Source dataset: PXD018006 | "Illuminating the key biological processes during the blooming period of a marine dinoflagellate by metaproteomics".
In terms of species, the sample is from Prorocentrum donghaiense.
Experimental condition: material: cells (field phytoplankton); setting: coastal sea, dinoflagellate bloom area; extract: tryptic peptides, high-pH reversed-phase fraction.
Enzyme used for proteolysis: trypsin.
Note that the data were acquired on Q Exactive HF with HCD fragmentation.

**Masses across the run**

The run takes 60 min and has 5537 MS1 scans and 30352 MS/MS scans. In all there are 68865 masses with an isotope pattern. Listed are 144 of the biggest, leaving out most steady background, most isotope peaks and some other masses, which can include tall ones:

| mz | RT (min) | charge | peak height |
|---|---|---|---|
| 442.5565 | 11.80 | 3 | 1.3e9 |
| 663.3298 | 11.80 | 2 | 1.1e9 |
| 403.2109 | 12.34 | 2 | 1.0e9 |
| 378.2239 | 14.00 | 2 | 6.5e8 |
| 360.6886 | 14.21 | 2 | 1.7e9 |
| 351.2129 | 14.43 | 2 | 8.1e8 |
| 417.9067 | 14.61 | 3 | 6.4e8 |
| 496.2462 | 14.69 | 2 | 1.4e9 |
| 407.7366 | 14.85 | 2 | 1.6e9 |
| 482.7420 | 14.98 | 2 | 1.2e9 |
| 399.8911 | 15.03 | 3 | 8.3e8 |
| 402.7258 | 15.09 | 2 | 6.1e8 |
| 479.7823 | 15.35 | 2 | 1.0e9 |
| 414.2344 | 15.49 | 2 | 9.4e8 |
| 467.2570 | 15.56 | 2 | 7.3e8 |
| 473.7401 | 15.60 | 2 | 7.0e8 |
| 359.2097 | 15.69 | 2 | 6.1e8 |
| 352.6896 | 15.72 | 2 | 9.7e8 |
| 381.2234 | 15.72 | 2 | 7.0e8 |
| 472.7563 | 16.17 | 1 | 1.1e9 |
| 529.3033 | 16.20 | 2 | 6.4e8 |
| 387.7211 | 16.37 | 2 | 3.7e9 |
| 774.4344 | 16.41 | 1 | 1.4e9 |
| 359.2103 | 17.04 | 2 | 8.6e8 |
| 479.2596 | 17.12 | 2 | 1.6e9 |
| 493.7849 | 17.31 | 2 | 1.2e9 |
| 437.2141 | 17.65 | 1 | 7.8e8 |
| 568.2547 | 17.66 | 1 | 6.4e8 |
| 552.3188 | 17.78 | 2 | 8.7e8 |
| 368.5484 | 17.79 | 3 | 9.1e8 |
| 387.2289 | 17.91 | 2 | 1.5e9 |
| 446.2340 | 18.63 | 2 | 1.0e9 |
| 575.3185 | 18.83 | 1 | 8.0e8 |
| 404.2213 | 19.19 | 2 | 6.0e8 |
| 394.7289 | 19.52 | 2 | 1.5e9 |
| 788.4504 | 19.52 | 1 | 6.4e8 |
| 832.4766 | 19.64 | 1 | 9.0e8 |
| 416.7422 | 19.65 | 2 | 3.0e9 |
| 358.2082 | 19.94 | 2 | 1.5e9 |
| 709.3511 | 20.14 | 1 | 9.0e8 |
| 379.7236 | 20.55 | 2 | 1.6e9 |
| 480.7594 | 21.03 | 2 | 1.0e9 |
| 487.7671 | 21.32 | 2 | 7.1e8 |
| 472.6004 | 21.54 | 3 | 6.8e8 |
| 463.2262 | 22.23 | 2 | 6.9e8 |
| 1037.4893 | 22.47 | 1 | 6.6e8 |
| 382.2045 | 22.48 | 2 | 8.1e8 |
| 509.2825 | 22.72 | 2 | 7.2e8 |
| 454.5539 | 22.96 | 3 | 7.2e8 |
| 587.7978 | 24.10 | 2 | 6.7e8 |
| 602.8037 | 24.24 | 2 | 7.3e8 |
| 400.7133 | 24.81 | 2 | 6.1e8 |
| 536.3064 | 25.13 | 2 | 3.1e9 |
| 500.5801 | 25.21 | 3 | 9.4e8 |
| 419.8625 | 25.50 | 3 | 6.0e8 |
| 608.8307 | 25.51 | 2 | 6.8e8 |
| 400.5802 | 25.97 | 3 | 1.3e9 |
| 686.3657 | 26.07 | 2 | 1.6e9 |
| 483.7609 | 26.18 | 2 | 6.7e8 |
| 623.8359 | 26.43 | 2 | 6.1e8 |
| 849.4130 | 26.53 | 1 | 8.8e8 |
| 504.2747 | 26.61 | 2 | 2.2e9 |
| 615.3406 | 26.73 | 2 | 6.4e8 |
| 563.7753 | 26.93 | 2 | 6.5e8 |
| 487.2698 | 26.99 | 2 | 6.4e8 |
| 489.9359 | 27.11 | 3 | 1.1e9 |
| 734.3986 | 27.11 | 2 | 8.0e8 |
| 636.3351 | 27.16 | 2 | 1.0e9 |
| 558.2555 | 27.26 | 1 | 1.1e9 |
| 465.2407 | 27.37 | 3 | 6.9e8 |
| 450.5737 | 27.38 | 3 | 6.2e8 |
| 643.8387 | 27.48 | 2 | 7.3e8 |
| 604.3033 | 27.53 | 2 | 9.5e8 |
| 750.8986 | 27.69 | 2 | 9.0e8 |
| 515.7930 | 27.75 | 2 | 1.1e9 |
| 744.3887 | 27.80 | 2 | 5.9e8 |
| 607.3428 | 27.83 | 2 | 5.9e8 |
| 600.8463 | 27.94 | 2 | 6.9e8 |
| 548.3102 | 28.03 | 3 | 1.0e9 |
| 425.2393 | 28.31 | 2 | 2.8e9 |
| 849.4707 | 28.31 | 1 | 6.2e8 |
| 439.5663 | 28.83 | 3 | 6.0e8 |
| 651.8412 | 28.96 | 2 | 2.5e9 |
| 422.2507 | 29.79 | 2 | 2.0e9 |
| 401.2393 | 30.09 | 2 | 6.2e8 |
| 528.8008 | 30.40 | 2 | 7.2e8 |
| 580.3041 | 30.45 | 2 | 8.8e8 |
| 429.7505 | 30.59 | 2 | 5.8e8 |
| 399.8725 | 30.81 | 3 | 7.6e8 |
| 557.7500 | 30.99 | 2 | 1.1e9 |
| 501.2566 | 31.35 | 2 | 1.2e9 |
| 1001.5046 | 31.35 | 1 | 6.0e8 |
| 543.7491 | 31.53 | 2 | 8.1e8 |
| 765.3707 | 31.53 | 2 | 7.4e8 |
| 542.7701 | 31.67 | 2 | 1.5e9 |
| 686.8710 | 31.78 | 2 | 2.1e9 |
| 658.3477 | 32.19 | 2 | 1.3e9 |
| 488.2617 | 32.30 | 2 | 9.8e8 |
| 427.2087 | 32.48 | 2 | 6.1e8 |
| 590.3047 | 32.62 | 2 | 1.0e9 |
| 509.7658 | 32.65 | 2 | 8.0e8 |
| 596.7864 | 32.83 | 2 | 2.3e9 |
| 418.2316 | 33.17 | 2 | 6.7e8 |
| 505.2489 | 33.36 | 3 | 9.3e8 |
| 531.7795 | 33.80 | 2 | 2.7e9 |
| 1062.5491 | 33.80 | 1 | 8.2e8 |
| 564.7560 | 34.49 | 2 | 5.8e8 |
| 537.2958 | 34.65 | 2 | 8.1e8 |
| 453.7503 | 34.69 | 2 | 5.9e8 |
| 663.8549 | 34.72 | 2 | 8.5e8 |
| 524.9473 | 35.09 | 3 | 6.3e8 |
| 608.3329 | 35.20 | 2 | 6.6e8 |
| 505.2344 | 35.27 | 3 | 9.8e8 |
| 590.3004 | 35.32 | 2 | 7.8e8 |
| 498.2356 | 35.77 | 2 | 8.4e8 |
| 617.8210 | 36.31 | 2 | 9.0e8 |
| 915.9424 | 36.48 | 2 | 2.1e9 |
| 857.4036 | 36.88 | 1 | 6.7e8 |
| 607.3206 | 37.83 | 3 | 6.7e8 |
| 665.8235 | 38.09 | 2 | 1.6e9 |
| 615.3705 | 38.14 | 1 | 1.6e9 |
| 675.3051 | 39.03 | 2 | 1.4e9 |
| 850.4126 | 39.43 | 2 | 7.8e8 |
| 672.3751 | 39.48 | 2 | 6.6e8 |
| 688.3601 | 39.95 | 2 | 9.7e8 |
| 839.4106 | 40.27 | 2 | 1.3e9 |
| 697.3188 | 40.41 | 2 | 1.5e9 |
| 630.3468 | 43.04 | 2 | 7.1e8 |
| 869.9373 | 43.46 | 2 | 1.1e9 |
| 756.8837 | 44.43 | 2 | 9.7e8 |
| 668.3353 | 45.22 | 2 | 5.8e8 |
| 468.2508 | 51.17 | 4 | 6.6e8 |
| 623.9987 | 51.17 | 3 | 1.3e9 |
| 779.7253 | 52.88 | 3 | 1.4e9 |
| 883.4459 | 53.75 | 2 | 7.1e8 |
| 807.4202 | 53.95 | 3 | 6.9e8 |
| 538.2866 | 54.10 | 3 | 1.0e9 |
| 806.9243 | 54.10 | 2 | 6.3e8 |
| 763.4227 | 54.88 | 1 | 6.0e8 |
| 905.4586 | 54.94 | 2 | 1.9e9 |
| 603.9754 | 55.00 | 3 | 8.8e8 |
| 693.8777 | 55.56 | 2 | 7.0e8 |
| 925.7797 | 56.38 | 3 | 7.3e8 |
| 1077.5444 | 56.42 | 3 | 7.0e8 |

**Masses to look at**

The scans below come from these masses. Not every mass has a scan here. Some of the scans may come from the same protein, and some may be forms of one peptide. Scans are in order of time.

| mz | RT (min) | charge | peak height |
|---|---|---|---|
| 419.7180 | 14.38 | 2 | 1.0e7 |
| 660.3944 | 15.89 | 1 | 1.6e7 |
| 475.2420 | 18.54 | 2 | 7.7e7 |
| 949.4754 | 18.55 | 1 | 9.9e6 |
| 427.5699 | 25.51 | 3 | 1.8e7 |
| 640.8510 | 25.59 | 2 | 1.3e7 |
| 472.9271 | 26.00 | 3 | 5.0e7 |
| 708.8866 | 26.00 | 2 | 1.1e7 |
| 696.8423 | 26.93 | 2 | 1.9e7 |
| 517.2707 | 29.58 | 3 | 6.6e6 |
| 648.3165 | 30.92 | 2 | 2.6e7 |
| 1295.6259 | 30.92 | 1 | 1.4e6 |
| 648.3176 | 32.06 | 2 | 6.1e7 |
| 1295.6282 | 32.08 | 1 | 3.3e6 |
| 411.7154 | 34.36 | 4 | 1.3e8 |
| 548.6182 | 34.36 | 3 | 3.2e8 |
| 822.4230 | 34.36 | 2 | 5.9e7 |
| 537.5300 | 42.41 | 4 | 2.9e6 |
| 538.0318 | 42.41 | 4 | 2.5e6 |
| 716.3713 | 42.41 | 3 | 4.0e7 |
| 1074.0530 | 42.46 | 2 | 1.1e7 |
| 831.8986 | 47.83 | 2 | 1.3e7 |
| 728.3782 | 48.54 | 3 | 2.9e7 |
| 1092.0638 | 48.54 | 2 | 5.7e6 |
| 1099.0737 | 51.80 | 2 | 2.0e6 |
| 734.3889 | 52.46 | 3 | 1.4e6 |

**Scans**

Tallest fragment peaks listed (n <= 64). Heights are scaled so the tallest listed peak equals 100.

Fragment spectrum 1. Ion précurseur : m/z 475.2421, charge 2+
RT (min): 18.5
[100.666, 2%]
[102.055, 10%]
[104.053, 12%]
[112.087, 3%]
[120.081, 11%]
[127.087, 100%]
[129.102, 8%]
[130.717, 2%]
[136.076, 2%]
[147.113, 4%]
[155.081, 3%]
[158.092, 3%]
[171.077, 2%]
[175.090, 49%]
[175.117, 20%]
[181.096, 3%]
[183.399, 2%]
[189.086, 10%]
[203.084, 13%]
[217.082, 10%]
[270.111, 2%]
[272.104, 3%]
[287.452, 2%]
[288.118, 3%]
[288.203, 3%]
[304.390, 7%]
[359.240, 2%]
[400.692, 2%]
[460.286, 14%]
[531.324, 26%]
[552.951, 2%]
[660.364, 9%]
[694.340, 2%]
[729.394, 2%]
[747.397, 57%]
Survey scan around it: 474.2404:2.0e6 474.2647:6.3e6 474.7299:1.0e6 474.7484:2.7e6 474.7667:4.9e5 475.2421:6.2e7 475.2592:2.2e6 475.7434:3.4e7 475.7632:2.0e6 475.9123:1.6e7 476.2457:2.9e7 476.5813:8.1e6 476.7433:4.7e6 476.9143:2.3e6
Annotated peaks:
  175.117 y1 +R
  288.203 y2 +L
  359.240 y3 +A
  460.286 y4 +T
  531.324 y5 +A
  660.364 y6 +E
  747.397 y7 +S
  203.084 b2 +AM
  158.092 y1-NH3
  729.394 y7-H2O
  272.104 b3-H2O
  175.090 a2
  189.086 internal-SE-CO
  217.082 internal-SE
  288.118 internal-SEA
  102.055 immonium E
  104.053 immonium M
  112.087 immonium R-NH3
Candidates:
1) AMSEATALR - 99%

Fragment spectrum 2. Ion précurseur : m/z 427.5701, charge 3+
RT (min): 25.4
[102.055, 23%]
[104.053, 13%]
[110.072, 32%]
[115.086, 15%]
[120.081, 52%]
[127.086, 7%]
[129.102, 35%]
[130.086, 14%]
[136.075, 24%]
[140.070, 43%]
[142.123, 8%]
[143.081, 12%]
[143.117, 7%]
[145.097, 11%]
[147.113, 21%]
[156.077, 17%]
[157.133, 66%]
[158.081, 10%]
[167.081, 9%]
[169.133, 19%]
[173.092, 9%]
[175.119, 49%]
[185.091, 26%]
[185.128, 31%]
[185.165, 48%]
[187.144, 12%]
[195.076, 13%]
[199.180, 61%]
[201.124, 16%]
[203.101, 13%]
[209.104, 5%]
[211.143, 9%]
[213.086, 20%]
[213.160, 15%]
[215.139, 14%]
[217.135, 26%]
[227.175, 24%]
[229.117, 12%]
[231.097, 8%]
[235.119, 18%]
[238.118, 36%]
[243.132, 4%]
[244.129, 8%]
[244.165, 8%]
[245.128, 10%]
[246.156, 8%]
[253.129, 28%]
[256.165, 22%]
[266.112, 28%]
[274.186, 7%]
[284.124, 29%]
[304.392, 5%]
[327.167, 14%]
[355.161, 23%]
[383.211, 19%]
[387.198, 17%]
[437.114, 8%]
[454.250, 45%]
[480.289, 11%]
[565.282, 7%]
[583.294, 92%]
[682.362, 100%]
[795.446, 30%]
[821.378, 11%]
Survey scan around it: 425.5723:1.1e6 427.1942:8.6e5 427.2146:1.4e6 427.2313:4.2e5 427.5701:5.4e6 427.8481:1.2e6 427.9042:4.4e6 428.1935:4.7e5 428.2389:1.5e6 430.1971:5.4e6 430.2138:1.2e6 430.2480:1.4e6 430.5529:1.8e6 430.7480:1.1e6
Annotated peaks:
  175.119 y1 +R
  246.156 y2 +A
  383.211 y3 +H
  454.250 y4 +A
  583.294 y5 +E
  682.362 y6 +V
  795.446 y7 +L
  231.097 b2 +ET
  565.282 y5-H2O
  213.086 b2-H2O
  284.124 b3-H2O
  355.161 b4-H2O
  102.055 a1
  203.101 a2
  244.129 internal-TAA
  256.165 internal-AAL
  110.072 immonium H
Candidates:
1) ETAALLVEAHAR - 99%

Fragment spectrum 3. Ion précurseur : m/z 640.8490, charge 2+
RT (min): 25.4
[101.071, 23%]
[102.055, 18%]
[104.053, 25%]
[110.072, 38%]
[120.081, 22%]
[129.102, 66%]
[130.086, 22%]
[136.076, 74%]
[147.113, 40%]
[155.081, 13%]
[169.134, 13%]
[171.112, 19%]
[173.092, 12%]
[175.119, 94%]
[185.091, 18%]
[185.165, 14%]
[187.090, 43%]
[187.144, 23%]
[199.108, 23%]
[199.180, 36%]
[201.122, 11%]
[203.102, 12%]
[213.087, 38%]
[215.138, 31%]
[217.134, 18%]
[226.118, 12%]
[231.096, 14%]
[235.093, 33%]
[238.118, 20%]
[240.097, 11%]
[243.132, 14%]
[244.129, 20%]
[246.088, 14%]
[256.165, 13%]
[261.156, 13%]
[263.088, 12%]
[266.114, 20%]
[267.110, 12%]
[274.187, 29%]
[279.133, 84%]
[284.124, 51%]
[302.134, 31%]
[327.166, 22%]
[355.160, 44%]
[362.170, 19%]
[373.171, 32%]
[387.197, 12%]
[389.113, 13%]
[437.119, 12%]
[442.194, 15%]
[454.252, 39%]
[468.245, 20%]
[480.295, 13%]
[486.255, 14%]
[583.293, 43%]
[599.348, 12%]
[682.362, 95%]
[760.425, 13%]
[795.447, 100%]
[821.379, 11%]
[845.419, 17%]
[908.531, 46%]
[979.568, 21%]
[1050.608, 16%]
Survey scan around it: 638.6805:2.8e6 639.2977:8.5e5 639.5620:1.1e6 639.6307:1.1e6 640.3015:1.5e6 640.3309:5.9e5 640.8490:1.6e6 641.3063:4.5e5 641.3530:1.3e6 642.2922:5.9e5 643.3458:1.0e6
The same neutral mass as scan 2, at another charge and at about the same time. Shared peaks include scan 2's b2, y1, y4, y5, y6 and y7.
Annotated peaks:
  175.119 y1 +R
  454.252 y4 +AHA
  583.293 y5 +E
  682.362 y6 +V
  795.447 y7 +L
  908.531 y8 +L
  979.568 y9 +A
  1050.608 y10 +A
  231.096 b2 +ET
  302.134 b3 +A
  373.171 b4 +A
  486.255 b5 +L
  213.087 b2-H2O
  284.124 b3-H2O
  355.160 b4-H2O
  468.245 b5-H2O
  102.055 a1
  203.102 a2
  155.081 internal-TA-H2O
  173.092 internal-TA
  226.118 internal-TAA-H2O
  244.129 internal-TAA
  256.165 internal-AAL
  110.072 immonium H
Candidates:
1) ETAALLVEAHAR - 99%

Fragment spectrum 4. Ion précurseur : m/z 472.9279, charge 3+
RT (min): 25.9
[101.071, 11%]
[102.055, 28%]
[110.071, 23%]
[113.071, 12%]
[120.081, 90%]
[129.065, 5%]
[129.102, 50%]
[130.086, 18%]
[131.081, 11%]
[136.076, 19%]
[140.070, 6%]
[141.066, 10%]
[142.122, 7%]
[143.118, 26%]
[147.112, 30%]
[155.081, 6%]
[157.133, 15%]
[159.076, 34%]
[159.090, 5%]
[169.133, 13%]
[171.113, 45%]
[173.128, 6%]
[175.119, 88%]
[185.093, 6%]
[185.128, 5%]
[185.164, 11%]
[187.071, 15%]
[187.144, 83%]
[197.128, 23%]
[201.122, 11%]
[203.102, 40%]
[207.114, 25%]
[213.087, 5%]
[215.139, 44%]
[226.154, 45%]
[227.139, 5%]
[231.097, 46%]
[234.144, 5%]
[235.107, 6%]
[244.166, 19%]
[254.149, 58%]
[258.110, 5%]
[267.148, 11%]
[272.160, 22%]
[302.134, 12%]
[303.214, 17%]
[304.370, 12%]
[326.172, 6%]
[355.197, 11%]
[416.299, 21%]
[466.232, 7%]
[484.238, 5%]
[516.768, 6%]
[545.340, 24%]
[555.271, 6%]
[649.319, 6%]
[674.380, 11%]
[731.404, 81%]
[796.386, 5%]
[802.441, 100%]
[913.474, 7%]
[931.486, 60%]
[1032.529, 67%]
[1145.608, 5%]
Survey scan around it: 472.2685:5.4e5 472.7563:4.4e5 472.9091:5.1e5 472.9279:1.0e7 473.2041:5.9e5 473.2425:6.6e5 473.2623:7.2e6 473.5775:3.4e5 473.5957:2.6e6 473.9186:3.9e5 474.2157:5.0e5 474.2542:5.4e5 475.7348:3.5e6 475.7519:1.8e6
Annotated peaks:
  175.119 y1 +R
  303.214 y2 +K
  416.299 y3 +L
  545.340 y4 +E
  674.380 y5 +E
  731.404 y6 +G
  802.441 y7 +A
  931.486 y8 +E
  1032.529 y9 +T
  516.768 y9²⁺
  1145.608 y10 +L
  171.113 b2 +IG
  272.160 b3 +T
  913.474 y8-H2O
  254.149 b3-H2O
  143.118 a2
  244.166 a3
  101.071 internal-AG-CO
  129.065 internal-AG
  131.081 internal-GT-CO
  141.066 internal-GT-H2O
  159.076 internal-GT
  187.071 internal-GE
  187.144 internal-TL-CO
  197.128 internal-TL-H2O
  203.102 internal-TE-CO
  213.087 internal-TE-H2O
  215.139 internal-TL
  231.097 internal-TE
  258.110 internal-EAG
  302.134 internal-TEA
  102.055 immonium E
Candidates:
1) IGTLTEAGEELKR - 99%

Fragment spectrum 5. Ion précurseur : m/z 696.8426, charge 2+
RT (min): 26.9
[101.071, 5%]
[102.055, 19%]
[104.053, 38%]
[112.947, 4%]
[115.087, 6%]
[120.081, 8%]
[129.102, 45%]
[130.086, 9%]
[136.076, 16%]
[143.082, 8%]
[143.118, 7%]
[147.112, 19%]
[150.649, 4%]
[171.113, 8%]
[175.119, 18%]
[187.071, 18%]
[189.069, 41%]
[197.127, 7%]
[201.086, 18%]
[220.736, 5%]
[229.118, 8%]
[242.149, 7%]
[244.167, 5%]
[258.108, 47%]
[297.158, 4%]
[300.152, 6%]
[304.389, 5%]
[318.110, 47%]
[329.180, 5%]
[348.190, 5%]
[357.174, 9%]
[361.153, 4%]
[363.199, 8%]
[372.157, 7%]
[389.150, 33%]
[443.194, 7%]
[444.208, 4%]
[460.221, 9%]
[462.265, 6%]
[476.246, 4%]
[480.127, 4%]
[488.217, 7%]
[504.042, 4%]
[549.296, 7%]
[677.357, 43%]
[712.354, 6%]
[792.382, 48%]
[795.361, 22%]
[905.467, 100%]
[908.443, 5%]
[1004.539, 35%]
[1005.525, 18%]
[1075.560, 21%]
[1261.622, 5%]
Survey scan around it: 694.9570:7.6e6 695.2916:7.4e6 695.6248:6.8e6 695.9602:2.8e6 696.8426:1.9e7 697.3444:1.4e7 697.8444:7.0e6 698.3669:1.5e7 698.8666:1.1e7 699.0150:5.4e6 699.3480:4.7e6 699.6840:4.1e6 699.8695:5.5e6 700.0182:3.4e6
Annotated peaks:
  175.119 y1 +R
  363.199 y3 +ST
  462.265 y4 +V
  549.296 y5 +S
  677.357 y6 +Q
  792.382 y7 +D
  905.467 y8 +L
  1004.539 y9 +V
  1075.560 y10 +A
  1261.622 y12 +GE
  189.069 b2 +MG
  318.110 b3 +E
  389.150 b4 +A
  488.217 b5 +V
  361.153 a4
  460.221 a5
  143.118 internal-AV-CO
  171.113 internal-AV
  187.071 internal-GE
  201.086 internal-EA
  229.118 internal-LD
  258.108 internal-GEA
  300.152 internal-EAV
  357.174 internal-LDQ
  444.208 internal-LDQS
  101.071 immonium Q
  102.055 immonium E
  104.053 immonium M
Candidates:
1) MGEAVLDQSVSTR - 99%

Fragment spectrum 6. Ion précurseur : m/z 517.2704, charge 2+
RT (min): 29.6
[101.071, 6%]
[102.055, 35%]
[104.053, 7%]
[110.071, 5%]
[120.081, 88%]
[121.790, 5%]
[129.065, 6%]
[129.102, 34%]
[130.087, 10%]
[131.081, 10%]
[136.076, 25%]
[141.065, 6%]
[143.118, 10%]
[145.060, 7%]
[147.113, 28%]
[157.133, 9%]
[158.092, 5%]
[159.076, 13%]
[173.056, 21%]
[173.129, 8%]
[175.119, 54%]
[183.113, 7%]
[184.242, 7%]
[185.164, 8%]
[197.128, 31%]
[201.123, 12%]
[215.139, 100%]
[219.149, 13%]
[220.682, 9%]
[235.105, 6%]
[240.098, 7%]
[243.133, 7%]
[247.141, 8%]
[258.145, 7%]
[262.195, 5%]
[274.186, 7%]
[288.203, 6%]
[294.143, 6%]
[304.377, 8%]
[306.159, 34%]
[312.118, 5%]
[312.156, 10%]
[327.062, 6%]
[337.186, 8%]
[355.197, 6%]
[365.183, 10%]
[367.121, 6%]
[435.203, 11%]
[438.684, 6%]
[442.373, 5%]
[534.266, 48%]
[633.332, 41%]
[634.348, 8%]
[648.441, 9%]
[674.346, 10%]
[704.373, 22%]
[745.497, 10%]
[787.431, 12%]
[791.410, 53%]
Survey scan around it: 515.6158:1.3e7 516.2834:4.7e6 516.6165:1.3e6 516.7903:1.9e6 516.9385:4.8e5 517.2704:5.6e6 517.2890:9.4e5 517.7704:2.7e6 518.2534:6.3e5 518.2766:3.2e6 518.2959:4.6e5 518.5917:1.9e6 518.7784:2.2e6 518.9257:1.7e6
Annotated peaks: -
Candidates: unassigned

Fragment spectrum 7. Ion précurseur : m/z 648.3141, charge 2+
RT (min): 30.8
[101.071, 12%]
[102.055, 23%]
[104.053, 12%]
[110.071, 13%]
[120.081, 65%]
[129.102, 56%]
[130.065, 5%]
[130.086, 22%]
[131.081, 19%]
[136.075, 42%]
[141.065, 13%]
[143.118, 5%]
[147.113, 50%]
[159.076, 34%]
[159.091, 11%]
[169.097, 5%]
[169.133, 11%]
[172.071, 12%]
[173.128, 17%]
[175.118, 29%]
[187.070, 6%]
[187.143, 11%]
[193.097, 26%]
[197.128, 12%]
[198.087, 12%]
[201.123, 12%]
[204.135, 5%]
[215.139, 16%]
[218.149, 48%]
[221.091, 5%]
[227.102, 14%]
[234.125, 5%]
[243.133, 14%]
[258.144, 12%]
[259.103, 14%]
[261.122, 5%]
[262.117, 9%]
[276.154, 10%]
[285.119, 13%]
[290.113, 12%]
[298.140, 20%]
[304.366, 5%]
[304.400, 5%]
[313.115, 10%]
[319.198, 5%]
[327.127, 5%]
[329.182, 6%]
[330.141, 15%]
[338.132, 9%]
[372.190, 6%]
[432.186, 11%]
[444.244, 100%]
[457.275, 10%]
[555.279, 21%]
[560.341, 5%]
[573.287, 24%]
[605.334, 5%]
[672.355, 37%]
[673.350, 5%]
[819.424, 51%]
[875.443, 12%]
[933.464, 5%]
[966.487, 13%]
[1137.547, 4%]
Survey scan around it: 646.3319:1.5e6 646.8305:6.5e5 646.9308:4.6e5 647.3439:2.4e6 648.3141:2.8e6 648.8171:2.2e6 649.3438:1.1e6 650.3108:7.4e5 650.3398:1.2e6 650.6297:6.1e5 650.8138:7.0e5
Annotated peaks:
  147.113 y1 +K
  218.149 y2 +A
  444.244 y4 +PE
  573.287 y5 +E
  672.355 y6 +V
  819.424 y7 +F
  966.487 y8 +F
  1137.547 y10 +GN
  159.076 b2 +SA
  330.141 b4 +GN
  129.102 y1-H2O
  130.086 y1-NH3
  201.123 y2-NH3
  329.182 y3-H2O
  555.279 y5-H2O
  141.065 b2-H2O
  198.087 b3-H2O
  313.115 b4-NH3
  131.081 a2
  172.071 internal-GN
  227.102 internal-EP
  234.125 internal-NF-CO
  262.117 internal-NF
  298.140 internal-PEA
  102.055 immonium E
  120.081 immonium F
Candidates:
1) SAGNFFVEPEAK - 99%

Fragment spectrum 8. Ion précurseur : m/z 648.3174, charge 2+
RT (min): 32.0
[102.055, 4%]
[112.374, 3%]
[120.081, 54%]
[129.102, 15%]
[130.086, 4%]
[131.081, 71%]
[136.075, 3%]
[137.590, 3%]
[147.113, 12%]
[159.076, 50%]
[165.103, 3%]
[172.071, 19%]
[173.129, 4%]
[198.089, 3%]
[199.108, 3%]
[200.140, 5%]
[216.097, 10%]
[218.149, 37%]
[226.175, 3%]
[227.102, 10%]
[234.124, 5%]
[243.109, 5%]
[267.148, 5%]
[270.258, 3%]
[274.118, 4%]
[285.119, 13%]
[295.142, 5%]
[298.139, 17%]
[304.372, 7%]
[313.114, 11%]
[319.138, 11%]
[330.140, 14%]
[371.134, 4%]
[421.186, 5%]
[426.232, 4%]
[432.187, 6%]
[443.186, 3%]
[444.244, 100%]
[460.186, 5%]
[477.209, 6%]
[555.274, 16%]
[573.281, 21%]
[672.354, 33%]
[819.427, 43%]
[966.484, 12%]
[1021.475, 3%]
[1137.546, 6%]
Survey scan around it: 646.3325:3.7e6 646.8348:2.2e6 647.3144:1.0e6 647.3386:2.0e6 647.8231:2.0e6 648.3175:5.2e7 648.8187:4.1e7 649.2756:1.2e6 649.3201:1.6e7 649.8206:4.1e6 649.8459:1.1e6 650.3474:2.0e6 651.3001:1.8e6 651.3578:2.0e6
The same precursor as scan 7. The peaks in common include scan 7's y1, y2, y4, y5, y6, y7, y8 and y10.
Annotated peaks:
  147.113 y1 +K
  218.149 y2 +A
  444.244 y4 +PE
  573.281 y5 +E
  672.354 y6 +V
  819.427 y7 +F
  966.484 y8 +F
  1137.546 y10 +GN
  159.076 b2 +SA
  216.097 b3 +G
  330.140 b4 +N
  477.209 b5 +F
  129.102 y1-H2O
  130.086 y1-NH3
  200.140 y2-H2O
  426.232 y4-H2O
  555.274 y5-H2O
  198.089 b3-H2O
  313.114 b4-NH3
  460.186 b5-NH3
  131.081 a2
  172.071 internal-GN
  199.108 internal-EP-CO
  227.102 internal-EP
  243.109 internal-AGN
  267.148 internal-FF-CO
  295.142 internal-FF
  298.139 internal-PEA
  319.138 internal-GNF
  102.055 immonium E
  120.081 immonium F
Candidates:
1) SAGNFFVEPEAK - 99%

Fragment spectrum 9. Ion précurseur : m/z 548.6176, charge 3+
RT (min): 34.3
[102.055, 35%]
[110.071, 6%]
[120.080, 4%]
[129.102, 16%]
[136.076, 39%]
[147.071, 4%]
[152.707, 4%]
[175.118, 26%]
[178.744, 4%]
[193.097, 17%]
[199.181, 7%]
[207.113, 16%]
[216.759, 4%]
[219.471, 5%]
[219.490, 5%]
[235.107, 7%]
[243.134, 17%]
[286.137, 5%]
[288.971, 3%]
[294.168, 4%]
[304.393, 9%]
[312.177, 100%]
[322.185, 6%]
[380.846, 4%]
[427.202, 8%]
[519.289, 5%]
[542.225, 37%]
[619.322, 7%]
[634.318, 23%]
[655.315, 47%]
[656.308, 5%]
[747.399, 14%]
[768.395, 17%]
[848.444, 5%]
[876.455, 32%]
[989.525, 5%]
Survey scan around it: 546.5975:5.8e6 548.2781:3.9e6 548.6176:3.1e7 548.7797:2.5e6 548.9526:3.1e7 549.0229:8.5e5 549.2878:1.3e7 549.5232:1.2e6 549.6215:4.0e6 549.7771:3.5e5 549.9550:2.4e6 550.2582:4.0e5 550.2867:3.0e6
Annotated peaks:
  175.118 y1 +R
  312.177 y2 +H
  427.202 y3 +D
  542.225 y4 +D
  655.315 y5 +I
  768.395 y6 +I
  519.289 b5
  634.318 b6 +D
  747.399 b7 +L
  989.525 b9 +EI
  294.168 y2-H2O
  243.134 internal-LE
  286.137 internal-IGD
  102.055 immonium E
  110.071 immonium H
  136.076 immonium Y
Candidates:
1) KGYIGDLEIIDDHR - 99%

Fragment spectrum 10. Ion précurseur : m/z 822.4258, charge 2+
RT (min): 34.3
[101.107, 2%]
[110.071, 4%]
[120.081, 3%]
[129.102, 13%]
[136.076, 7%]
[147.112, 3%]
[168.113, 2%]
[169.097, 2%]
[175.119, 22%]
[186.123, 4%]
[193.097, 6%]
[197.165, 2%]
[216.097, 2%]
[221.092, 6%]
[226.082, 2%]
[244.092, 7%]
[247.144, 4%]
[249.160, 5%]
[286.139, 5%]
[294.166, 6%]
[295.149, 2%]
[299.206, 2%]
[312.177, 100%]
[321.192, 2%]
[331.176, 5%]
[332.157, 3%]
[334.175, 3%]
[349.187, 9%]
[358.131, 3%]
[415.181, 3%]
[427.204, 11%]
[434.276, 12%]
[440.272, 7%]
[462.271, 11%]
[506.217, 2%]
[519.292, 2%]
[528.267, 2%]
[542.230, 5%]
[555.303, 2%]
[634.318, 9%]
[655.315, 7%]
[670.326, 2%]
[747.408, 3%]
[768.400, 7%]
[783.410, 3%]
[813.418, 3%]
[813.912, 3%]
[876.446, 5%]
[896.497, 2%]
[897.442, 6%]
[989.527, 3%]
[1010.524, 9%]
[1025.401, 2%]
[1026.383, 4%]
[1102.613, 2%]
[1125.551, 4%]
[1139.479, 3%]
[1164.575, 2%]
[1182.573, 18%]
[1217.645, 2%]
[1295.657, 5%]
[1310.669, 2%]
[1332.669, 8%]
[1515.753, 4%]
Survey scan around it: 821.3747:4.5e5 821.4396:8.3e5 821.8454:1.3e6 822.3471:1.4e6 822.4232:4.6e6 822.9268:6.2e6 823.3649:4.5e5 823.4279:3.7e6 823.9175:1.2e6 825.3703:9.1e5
The same neutral mass as scan 9, in a different charge state and at about the same time. Shared peaks include scan 9's b7, b9, y1, y2, y3, y4, y5 and y6.
Annotated peaks:
  175.119 y1 +R
  312.177 y2 +H
  427.204 y3 +D
  542.230 y4 +D
  655.315 y5 +I
  768.400 y6 +I
  897.442 y7 +E
  1010.524 y8 +L
  1125.551 y9 +D
  1182.573 y10 +G
  1295.657 y11 +I
  1515.753 y13 +GY
  186.123 b2 +KG
  349.187 b3 +Y
  462.271 b4 +I
  519.292 b5 +G
  634.318 b6 +D
  747.408 b7 +L
  876.446 b8 +E
  989.527 b9 +I
  1102.613 b10 +I
  1217.645 b11 +D
  1332.669 b12 +D
  294.166 y2-H2O
  295.149 y2-NH3
  168.113 b2-H2O
  169.097 b2-NH3
  331.176 b3-H2O
  332.157 b3-NH3
  101.107 a1
  321.192 a3
  434.276 a4
  813.418 precursor-H2O²⁺
  813.912 precursor-NH3²⁺
  193.097 internal-GY-CO
  221.092 internal-GY
  286.139 internal-IGD
  334.175 internal-GYI
  415.181 internal-GDLE
  110.071 immonium H
  136.076 immonium Y
Candidates:
1) KGYIGDLEIIDDHR - 99%

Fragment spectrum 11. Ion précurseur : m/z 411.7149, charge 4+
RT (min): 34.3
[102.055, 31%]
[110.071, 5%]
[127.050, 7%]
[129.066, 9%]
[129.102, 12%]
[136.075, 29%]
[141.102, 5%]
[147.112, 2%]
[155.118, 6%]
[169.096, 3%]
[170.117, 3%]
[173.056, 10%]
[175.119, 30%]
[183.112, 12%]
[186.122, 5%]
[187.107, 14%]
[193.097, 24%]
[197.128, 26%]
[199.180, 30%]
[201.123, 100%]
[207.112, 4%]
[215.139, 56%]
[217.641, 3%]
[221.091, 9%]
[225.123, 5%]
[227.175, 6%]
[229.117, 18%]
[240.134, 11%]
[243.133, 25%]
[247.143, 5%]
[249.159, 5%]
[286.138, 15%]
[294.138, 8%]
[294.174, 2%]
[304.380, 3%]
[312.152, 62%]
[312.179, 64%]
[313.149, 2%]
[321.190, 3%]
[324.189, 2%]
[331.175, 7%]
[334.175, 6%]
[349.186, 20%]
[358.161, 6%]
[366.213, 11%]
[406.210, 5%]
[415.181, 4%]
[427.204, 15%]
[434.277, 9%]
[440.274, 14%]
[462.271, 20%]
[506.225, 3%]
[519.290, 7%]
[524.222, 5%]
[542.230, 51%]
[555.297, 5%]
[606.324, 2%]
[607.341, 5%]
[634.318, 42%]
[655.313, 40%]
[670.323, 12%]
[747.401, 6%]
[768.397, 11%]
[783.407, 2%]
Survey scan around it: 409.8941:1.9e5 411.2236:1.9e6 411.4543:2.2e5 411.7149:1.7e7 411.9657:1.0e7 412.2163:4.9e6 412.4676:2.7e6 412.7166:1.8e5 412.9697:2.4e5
The same neutral mass as scan 9, at another charge and at about the same time. Shared peaks include that scan's b6, b7, y1, y2, y3, y4, y5 and y6.
Annotated peaks:
  175.119 y1 +R
  312.179 y2 +H
  427.204 y3 +D
  542.230 y4 +D
  655.313 y5 +I
  768.397 y6 +I
  186.122 b2 +KG
  349.186 b3 +Y
  462.271 b4 +I
  519.290 b5 +G
  634.318 b6 +D
  747.401 b7 +L
  524.222 y4-H2O
  169.096 b2-NH3
  331.175 b3-H2O
  321.190 a3
  434.277 a4
  606.324 a6
  286.138 internal-IGD
  334.175 internal-GYI
  358.161 internal-DLE
  415.181 internal-GDLE
  102.055 immonium E
  110.071 immonium H
  136.075 immonium Y
Candidates:
1) KGYIGDLEIIDDHR - 99%

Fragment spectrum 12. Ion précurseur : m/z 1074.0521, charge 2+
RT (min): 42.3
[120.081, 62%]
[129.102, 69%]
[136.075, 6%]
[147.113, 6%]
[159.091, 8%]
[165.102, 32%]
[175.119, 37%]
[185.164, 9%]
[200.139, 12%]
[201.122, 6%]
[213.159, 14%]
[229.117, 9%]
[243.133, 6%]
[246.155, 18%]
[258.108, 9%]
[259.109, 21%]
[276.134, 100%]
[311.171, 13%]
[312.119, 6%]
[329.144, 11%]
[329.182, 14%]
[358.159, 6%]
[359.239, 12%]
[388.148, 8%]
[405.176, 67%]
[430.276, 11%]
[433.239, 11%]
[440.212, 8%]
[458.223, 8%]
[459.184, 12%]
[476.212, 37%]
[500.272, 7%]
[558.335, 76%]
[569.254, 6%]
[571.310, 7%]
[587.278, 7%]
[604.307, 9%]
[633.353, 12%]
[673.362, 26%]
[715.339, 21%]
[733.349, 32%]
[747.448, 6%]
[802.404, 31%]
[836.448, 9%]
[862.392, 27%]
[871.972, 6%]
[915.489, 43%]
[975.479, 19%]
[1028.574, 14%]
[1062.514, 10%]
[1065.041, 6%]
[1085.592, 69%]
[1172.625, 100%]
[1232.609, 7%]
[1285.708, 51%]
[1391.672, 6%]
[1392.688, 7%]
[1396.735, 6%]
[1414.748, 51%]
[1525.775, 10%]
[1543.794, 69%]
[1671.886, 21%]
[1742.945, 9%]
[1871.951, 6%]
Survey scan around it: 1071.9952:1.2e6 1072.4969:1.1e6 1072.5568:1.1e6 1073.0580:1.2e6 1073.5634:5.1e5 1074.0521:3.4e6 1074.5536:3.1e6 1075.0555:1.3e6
Annotated peaks:
  175.119 y1 +R
  246.155 y2 +A
  359.239 y3 +L
  430.276 y4 +A
  558.335 y5 +Q
  673.362 y6 +D
  802.404 y7 +E
  915.489 y8 +L
  1028.574 y9 +L
  1085.592 y10 +G
  1172.625 y11 +S
  1285.708 y12 +L
  1414.748 y13 +E
  1543.794 y14 +E
  1671.886 y15 +K
  836.448 y15²⁺
  871.972 y16²⁺ +A
  1871.951 y17 +E
  276.134 b2 +FQ
  405.176 b3 +E
  476.212 b4 +A
  604.307 b5 +K
  733.349 b6 +E
  862.392 b7 +E
  975.479 b8 +L
  1062.514 b9 +S
  1232.609 b11 +GL
  1396.735 y13-H2O
  1525.775 y14-H2O
  259.109 b2-NH3
  388.148 b3-NH3
  459.184 b4-NH3
  587.278 b5-NH3
  715.339 b6-H2O
  1065.041 precursor-H2O²⁺
  200.139 internal-AK
  201.122 internal-LS
  243.133 internal-EL
  258.108 internal-QE
  311.171 internal-EAK-H2O
  329.144 internal-QEA
  329.182 internal-EAK
  358.159 internal-LED
  458.223 internal-EAKE
  500.272 internal-KEEL
  120.081 immonium F
Candidates:
1) FQEAKEELSGLLEDQALAR - 99%

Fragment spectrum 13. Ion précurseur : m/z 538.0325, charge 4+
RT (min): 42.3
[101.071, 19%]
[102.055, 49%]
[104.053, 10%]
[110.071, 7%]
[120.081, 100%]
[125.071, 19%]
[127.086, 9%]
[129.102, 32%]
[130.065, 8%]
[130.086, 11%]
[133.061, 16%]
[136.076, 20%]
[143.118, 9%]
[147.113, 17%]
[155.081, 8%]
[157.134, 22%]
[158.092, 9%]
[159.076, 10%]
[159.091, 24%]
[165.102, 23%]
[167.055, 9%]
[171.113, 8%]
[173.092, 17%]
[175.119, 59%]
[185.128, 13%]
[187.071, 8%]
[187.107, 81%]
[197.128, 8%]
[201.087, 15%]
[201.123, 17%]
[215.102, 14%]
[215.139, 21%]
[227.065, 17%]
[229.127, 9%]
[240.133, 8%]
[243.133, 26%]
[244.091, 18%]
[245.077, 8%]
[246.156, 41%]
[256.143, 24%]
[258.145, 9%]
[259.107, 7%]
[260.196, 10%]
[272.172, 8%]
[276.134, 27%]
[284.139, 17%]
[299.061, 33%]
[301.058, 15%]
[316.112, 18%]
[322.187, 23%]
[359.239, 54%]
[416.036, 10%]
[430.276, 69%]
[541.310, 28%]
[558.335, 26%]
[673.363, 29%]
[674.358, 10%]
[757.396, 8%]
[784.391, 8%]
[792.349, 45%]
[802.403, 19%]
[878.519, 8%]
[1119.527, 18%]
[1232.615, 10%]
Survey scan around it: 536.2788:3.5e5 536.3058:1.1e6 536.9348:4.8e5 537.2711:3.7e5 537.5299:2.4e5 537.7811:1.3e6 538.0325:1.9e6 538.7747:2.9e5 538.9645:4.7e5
Annotated peaks:
  175.119 y1 +R
  246.156 y2 +A
  359.239 y3 +L
  430.276 y4 +A
  558.335 y5 +Q
  673.363 y6 +D
  802.403 y7 +E
  276.134 b2 +FQ
  1119.527 b10
  1232.615 b11 +L
  158.092 y1-NH3
  229.127 y2-NH3
  541.310 y5-NH3
  784.391 y7-H2O
  259.107 b2-NH3
  240.133 internal-LSG-H2O
  258.145 internal-LSG
  101.071 immonium Q
  102.055 immonium E
  120.081 immonium F
Candidates:
1) FQEAKEELSGLLEDQALAR isolated at M+2 - 99%

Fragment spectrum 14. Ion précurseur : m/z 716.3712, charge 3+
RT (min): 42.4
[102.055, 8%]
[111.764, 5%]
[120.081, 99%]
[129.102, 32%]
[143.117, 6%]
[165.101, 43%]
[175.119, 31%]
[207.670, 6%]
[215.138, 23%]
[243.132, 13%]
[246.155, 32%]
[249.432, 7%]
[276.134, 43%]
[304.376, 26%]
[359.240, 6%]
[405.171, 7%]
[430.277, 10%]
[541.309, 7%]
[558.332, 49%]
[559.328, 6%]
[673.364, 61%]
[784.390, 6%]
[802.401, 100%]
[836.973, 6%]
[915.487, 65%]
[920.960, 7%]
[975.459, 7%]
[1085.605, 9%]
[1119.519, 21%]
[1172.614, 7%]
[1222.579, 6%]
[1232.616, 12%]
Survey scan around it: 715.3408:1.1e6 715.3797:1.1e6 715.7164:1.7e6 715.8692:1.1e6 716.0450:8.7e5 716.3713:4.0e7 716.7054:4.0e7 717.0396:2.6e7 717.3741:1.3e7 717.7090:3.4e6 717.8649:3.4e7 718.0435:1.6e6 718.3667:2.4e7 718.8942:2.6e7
Same neutral mass as scan 12, at another charge and at about the same time. Recurring here: scan 12's y3, y4, y5, y6, y7, y8, y10 and y11.
Annotated peaks:
  175.119 y1 +R
  246.155 y2 +A
  359.240 y3 +L
  430.277 y4 +A
  558.332 y5 +Q
  673.364 y6 +D
  802.401 y7 +E
  915.487 y8 +L
  1085.605 y10 +GL
  1172.614 y11 +S
  276.134 b2 +FQ
  405.171 b3 +E
  975.459 b8
  1119.519 b10 +SG
  1232.616 b11 +L
  541.309 y5-NH3
  784.390 y7-H2O
  215.138 internal-EL-CO
  243.132 internal-EL
  102.055 immonium E
  120.081 immonium F
Candidates:
1) FQEAKEELSGLLEDQALAR - 99%

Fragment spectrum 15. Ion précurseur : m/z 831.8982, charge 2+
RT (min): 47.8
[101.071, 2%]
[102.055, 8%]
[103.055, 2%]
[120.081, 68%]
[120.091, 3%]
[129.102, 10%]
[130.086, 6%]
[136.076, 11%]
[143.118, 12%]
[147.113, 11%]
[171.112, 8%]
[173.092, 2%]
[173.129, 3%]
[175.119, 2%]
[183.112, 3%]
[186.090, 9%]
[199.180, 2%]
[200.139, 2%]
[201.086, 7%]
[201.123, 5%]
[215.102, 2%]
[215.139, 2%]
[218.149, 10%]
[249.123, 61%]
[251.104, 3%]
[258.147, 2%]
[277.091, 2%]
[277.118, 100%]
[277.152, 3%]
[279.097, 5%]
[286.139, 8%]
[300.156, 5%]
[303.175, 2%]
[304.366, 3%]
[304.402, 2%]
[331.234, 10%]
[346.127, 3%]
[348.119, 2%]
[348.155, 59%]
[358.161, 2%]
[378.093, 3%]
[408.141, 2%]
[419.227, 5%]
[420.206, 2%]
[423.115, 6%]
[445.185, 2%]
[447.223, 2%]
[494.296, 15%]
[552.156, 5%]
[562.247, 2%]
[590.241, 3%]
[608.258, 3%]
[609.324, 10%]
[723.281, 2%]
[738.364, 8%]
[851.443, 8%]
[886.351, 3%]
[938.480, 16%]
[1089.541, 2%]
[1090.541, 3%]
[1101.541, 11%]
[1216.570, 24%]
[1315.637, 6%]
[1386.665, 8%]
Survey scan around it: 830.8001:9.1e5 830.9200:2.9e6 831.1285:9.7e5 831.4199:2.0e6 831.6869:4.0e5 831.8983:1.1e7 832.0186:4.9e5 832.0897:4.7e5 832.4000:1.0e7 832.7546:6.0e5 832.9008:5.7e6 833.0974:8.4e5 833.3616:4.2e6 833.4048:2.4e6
Annotated peaks:
  147.113 y1 +K
  218.149 y2 +A
  331.234 y3 +L
  494.296 y4 +Y
  609.324 y5 +D
  738.364 y6 +E
  851.443 y7 +L
  938.480 y8 +S
  1101.541 y9 +Y
  1216.570 y10 +D
  1315.637 y11 +V
  1386.665 y12 +A
  277.118 b2 +FE
  348.155 b3 +A
  447.223 b4 +V
  562.247 b5 +D
  129.102 y1-H2O
  130.086 y1-NH3
  200.139 y2-H2O
  201.123 y2-NH3
  249.123 a2
  419.227 a4
  143.118 internal-AV-CO
  171.112 internal-AV
  173.092 internal-EA-CO
  201.086 internal-EA
  215.102 internal-VD
  251.104 internal-YS
  277.152 internal-YL
  279.097 internal-DY
  286.139 internal-AVD
  300.156 internal-EAV
  358.161 internal-LED
  408.141 internal-EDY
  102.055 immonium E
  120.081 immonium F
  136.076 immonium Y
Candidates:
1) FEAVDYSLEDYLAK - 99%

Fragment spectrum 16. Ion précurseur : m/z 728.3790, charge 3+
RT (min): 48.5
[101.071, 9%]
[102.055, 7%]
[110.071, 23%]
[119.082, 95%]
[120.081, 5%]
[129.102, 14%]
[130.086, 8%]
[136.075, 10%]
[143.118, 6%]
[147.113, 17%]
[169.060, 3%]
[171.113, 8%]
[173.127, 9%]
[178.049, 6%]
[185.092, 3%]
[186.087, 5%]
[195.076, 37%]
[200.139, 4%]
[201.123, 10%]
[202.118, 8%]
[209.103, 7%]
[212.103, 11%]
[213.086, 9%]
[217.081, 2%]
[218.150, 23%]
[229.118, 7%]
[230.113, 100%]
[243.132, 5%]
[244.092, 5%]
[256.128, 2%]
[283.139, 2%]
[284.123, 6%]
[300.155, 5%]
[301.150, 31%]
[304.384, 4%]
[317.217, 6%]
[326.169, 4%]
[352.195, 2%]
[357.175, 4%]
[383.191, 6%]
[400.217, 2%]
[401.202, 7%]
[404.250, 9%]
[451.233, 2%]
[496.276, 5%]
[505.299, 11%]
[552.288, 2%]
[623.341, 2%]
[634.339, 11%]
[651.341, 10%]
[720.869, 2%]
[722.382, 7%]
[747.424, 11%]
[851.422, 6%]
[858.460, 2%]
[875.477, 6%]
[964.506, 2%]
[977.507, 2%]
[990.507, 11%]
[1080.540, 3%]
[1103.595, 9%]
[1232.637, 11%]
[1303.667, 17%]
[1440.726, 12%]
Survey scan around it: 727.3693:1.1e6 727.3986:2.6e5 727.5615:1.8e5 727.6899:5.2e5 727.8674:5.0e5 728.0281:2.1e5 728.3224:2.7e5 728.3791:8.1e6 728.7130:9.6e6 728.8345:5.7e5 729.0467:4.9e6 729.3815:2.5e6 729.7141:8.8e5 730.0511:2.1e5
Annotated peaks:
  147.113 y1 +K
  218.150 y2 +A
  317.217 y3 +V
  404.250 y4 +S
  505.299 y5 +T
  634.339 y6 +E
  747.424 y7 +L
  875.477 y8 +Q
  990.507 y9 +D
  1103.595 y10 +I
  1232.637 y11 +E
  1303.667 y12 +A
  1440.726 y13 +H
  720.869 y13²⁺
  977.507 y18²⁺
  230.113 b2 +TQ
  301.150 b3 +A
  400.217 b4 +V
  1080.540 b10
  129.102 y1-H2O
  130.086 y1-NH3
  200.139 y2-H2O
  201.123 y2-NH3
  858.460 y8-NH3
  212.103 b2-H2O
  213.086 b2-NH3
  283.139 b3-H2O
  284.123 b3-NH3
  383.191 b4-NH3
  202.118 a2
  143.118 internal-AV-CO
  171.113 internal-AV
  209.103 internal-HA
  229.118 internal-VE
  243.132 internal-EI
  244.092 internal-DQ
  300.155 internal-AVE
  352.195 internal-TLH
  357.175 internal-IDQ
  401.202 internal-AVET
  451.233 internal-LHAE
  101.071 immonium Q
  102.055 immonium E
  110.071 immonium H
Candidates:
1) TQAVETLHAEIDQLETSVAK - 99%

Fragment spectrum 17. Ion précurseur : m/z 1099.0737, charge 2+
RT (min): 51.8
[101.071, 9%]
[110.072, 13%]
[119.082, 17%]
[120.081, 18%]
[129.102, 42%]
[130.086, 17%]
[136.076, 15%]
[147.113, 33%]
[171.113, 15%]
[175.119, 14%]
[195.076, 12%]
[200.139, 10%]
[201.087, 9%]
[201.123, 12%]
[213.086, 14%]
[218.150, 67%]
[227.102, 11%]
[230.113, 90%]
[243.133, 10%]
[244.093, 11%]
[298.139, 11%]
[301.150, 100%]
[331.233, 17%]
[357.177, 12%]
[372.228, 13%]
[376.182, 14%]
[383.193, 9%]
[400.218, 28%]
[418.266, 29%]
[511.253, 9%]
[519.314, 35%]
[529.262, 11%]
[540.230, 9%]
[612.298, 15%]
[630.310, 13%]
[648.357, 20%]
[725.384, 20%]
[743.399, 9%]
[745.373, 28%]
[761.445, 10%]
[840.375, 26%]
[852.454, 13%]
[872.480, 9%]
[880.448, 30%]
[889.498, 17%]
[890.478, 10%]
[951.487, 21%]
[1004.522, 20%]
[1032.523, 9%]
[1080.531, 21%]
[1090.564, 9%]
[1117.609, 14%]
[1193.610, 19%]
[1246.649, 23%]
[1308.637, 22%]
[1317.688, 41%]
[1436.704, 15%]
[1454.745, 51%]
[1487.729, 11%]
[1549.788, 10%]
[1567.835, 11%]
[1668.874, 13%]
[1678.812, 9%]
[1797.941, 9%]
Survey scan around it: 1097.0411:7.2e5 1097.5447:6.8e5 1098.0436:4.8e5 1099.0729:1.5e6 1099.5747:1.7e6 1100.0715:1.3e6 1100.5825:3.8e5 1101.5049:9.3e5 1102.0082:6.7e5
Annotated peaks: -
Candidates: unidentified

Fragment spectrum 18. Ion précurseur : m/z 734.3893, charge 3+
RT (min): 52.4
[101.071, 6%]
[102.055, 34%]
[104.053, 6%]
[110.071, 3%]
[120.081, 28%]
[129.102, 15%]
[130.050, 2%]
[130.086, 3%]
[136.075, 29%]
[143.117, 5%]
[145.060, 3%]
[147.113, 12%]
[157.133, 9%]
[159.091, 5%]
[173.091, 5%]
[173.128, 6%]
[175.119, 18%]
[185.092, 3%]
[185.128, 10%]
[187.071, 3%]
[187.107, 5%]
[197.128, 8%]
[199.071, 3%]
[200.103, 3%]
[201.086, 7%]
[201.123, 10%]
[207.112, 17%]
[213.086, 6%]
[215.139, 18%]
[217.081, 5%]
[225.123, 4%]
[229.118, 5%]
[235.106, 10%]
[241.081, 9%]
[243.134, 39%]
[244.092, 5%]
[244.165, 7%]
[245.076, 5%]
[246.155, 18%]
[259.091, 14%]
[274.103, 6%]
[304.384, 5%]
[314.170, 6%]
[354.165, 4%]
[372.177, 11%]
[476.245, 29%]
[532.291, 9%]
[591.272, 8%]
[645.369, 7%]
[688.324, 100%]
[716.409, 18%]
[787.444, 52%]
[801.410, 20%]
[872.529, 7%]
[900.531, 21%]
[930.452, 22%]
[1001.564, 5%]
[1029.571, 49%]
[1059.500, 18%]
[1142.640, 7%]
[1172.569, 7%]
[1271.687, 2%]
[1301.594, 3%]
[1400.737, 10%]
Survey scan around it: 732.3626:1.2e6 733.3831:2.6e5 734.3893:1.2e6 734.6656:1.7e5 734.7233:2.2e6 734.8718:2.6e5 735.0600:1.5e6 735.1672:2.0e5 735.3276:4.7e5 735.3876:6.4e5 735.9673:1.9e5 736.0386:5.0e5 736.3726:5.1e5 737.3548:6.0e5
Annotated peaks:
  175.119 y1 +R
  246.155 y2 +A
  476.245 y4 +SE(+14.02)
  591.272 y5 +D
  688.324 y6 +P
  801.410 y7 +L
  930.452 y8 +E
  1059.500 y9 +E
  1172.569 y10 +L
  532.291 b4
  645.369 b5 +L
  716.409 b6 +A
  787.444 b7 +A
  900.531 b8 +L
  1029.571 b9 +E
  1142.640 b10 +L
  1271.687 b11 +E
  1400.737 b12 +E
  872.529 a8
  157.133 internal-LA-CO
  185.092 internal-PD-CO
  185.128 internal-LA
  201.123 internal-VD(+14.02)-CO
  213.086 internal-PD
  215.139 internal-D(+14.02)L-CO
  229.118 internal-VD(+14.02)
  241.081 internal-EE-H2O
  243.134 internal-D(+14.02)L
  259.091 internal-EE
  314.170 internal-D(+14.02)LA
  354.165 internal-ELE-H2O
  372.177 internal-ELE
  102.055 immonium E
  120.081 immonium F
Candidates:
1) RFVD(+14.02)LAALELEELPDSE(+14.02)AR - 60%
2) R(+14.02)FVDLAALELEELPDSE(+14.02)AR - 25%
3) none of these - 15%
The fragments leave the site open.

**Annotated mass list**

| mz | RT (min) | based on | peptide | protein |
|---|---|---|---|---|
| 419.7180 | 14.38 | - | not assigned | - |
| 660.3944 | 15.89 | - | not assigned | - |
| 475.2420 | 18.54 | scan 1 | AMSEATALR | Uncharacterized protein (A0ABN9WQA5) |
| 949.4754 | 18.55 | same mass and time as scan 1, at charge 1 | AMSEATALR | Uncharacterized protein (A0ABN9WQA5) |
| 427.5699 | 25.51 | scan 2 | ETAALLVEAHAR | glutamate--tRNA ligase (A0ABN9XQ64) |
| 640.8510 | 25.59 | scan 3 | ETAALLVEAHAR | glutamate--tRNA ligase (A0ABN9XQ64) |
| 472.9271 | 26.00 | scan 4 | IGTLTEAGEELKR | glutamate--tRNA ligase (A0ABN9XQ64) |
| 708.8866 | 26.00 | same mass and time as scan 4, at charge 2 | IGTLTEAGEELKR | glutamate--tRNA ligase (A0ABN9XQ64) |
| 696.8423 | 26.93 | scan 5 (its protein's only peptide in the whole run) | MGEAVLDQSVSTR | Uncharacterized protein (A0ABN9YAU3) (rests on one peptide) |
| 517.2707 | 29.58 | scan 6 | not assigned | - |
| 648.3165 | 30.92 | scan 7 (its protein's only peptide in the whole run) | SAGNFFVEPEAK | 60S ribosomal protein L7 (A0ABN9Q3F0) (rests on one peptide) |
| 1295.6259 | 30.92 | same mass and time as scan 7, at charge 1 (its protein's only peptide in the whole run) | SAGNFFVEPEAK | 60S ribosomal protein L7 (A0ABN9Q3F0) (rests on one peptide) |
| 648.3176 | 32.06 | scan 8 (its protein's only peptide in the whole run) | SAGNFFVEPEAK | 60S ribosomal protein L7 (A0ABN9Q3F0) (rests on one peptide) |
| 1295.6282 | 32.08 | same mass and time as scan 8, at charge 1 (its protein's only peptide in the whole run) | SAGNFFVEPEAK | 60S ribosomal protein L7 (A0ABN9Q3F0) (rests on one peptide) |
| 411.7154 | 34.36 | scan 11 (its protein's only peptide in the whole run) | KGYIGDLEIIDDHR | 40S ribosomal protein S15a (A0ABN9QSW1) (rests on one peptide) |
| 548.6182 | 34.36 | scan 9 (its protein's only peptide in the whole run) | KGYIGDLEIIDDHR | 40S ribosomal protein S15a (A0ABN9QSW1) (rests on one peptide) |
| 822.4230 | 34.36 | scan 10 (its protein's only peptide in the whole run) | KGYIGDLEIIDDHR | 40S ribosomal protein S15a (A0ABN9QSW1) (rests on one peptide) |
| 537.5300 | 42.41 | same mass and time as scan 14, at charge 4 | FQEAKEELSGLLEDQALAR | Uncharacterized protein (A0ABN9T3J5) |
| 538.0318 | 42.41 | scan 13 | FQEAKEELSGLLEDQALAR isolated at M+2 | Uncharacterized protein (A0ABN9T3J5) |
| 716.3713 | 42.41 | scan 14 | FQEAKEELSGLLEDQALAR | Uncharacterized protein (A0ABN9T3J5) |
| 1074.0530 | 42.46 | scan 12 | FQEAKEELSGLLEDQALAR | Uncharacterized protein (A0ABN9T3J5) |
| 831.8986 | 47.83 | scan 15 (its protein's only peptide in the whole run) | FEAVDYSLEDYLAK | Uncharacterized protein (A0ABN9VJJ8) (rests on one peptide) |
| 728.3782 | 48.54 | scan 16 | TQAVETLHAEIDQLETSVAK | a variant or close relative of Uncharacterized protein (A0ABN9WQA5) |
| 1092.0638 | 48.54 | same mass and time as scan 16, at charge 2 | TQAVETLHAEIDQLETSVAK | a variant or close relative of Uncharacterized protein (A0ABN9WQA5) |
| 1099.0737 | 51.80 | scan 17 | not assigned | - |
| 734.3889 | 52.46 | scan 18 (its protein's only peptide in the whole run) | RFVD(+14.02)LAALELEELPDSE(+14.02)AR (site uncertain) | Uncharacterized protein (A0ABN9VJJ8) (rests on one peptide) |

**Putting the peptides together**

- Scans 1 and 16: 2 peptides of Uncharacterized protein (PCOR1329_LOCUS69069, A0ABN9WQA5, Prorocentrum cordatum) or of its close relatives.
- Scans 2, 3 and 4: 2 peptides of glutamate--tRNA ligase (PCOR1329_LOCUS78799, A0ABN9XQ64, Prorocentrum cordatum). These scans cover residues 509-521 and 547-558 of its 641 residues.
- Scans 15 and 18: 2 peptides of Uncharacterized protein (PCOR1329_LOCUS58647, A0ABN9VJJ8, Prorocentrum cordatum). These scans cover residues 149-162 and 300-318 of its 333 residues.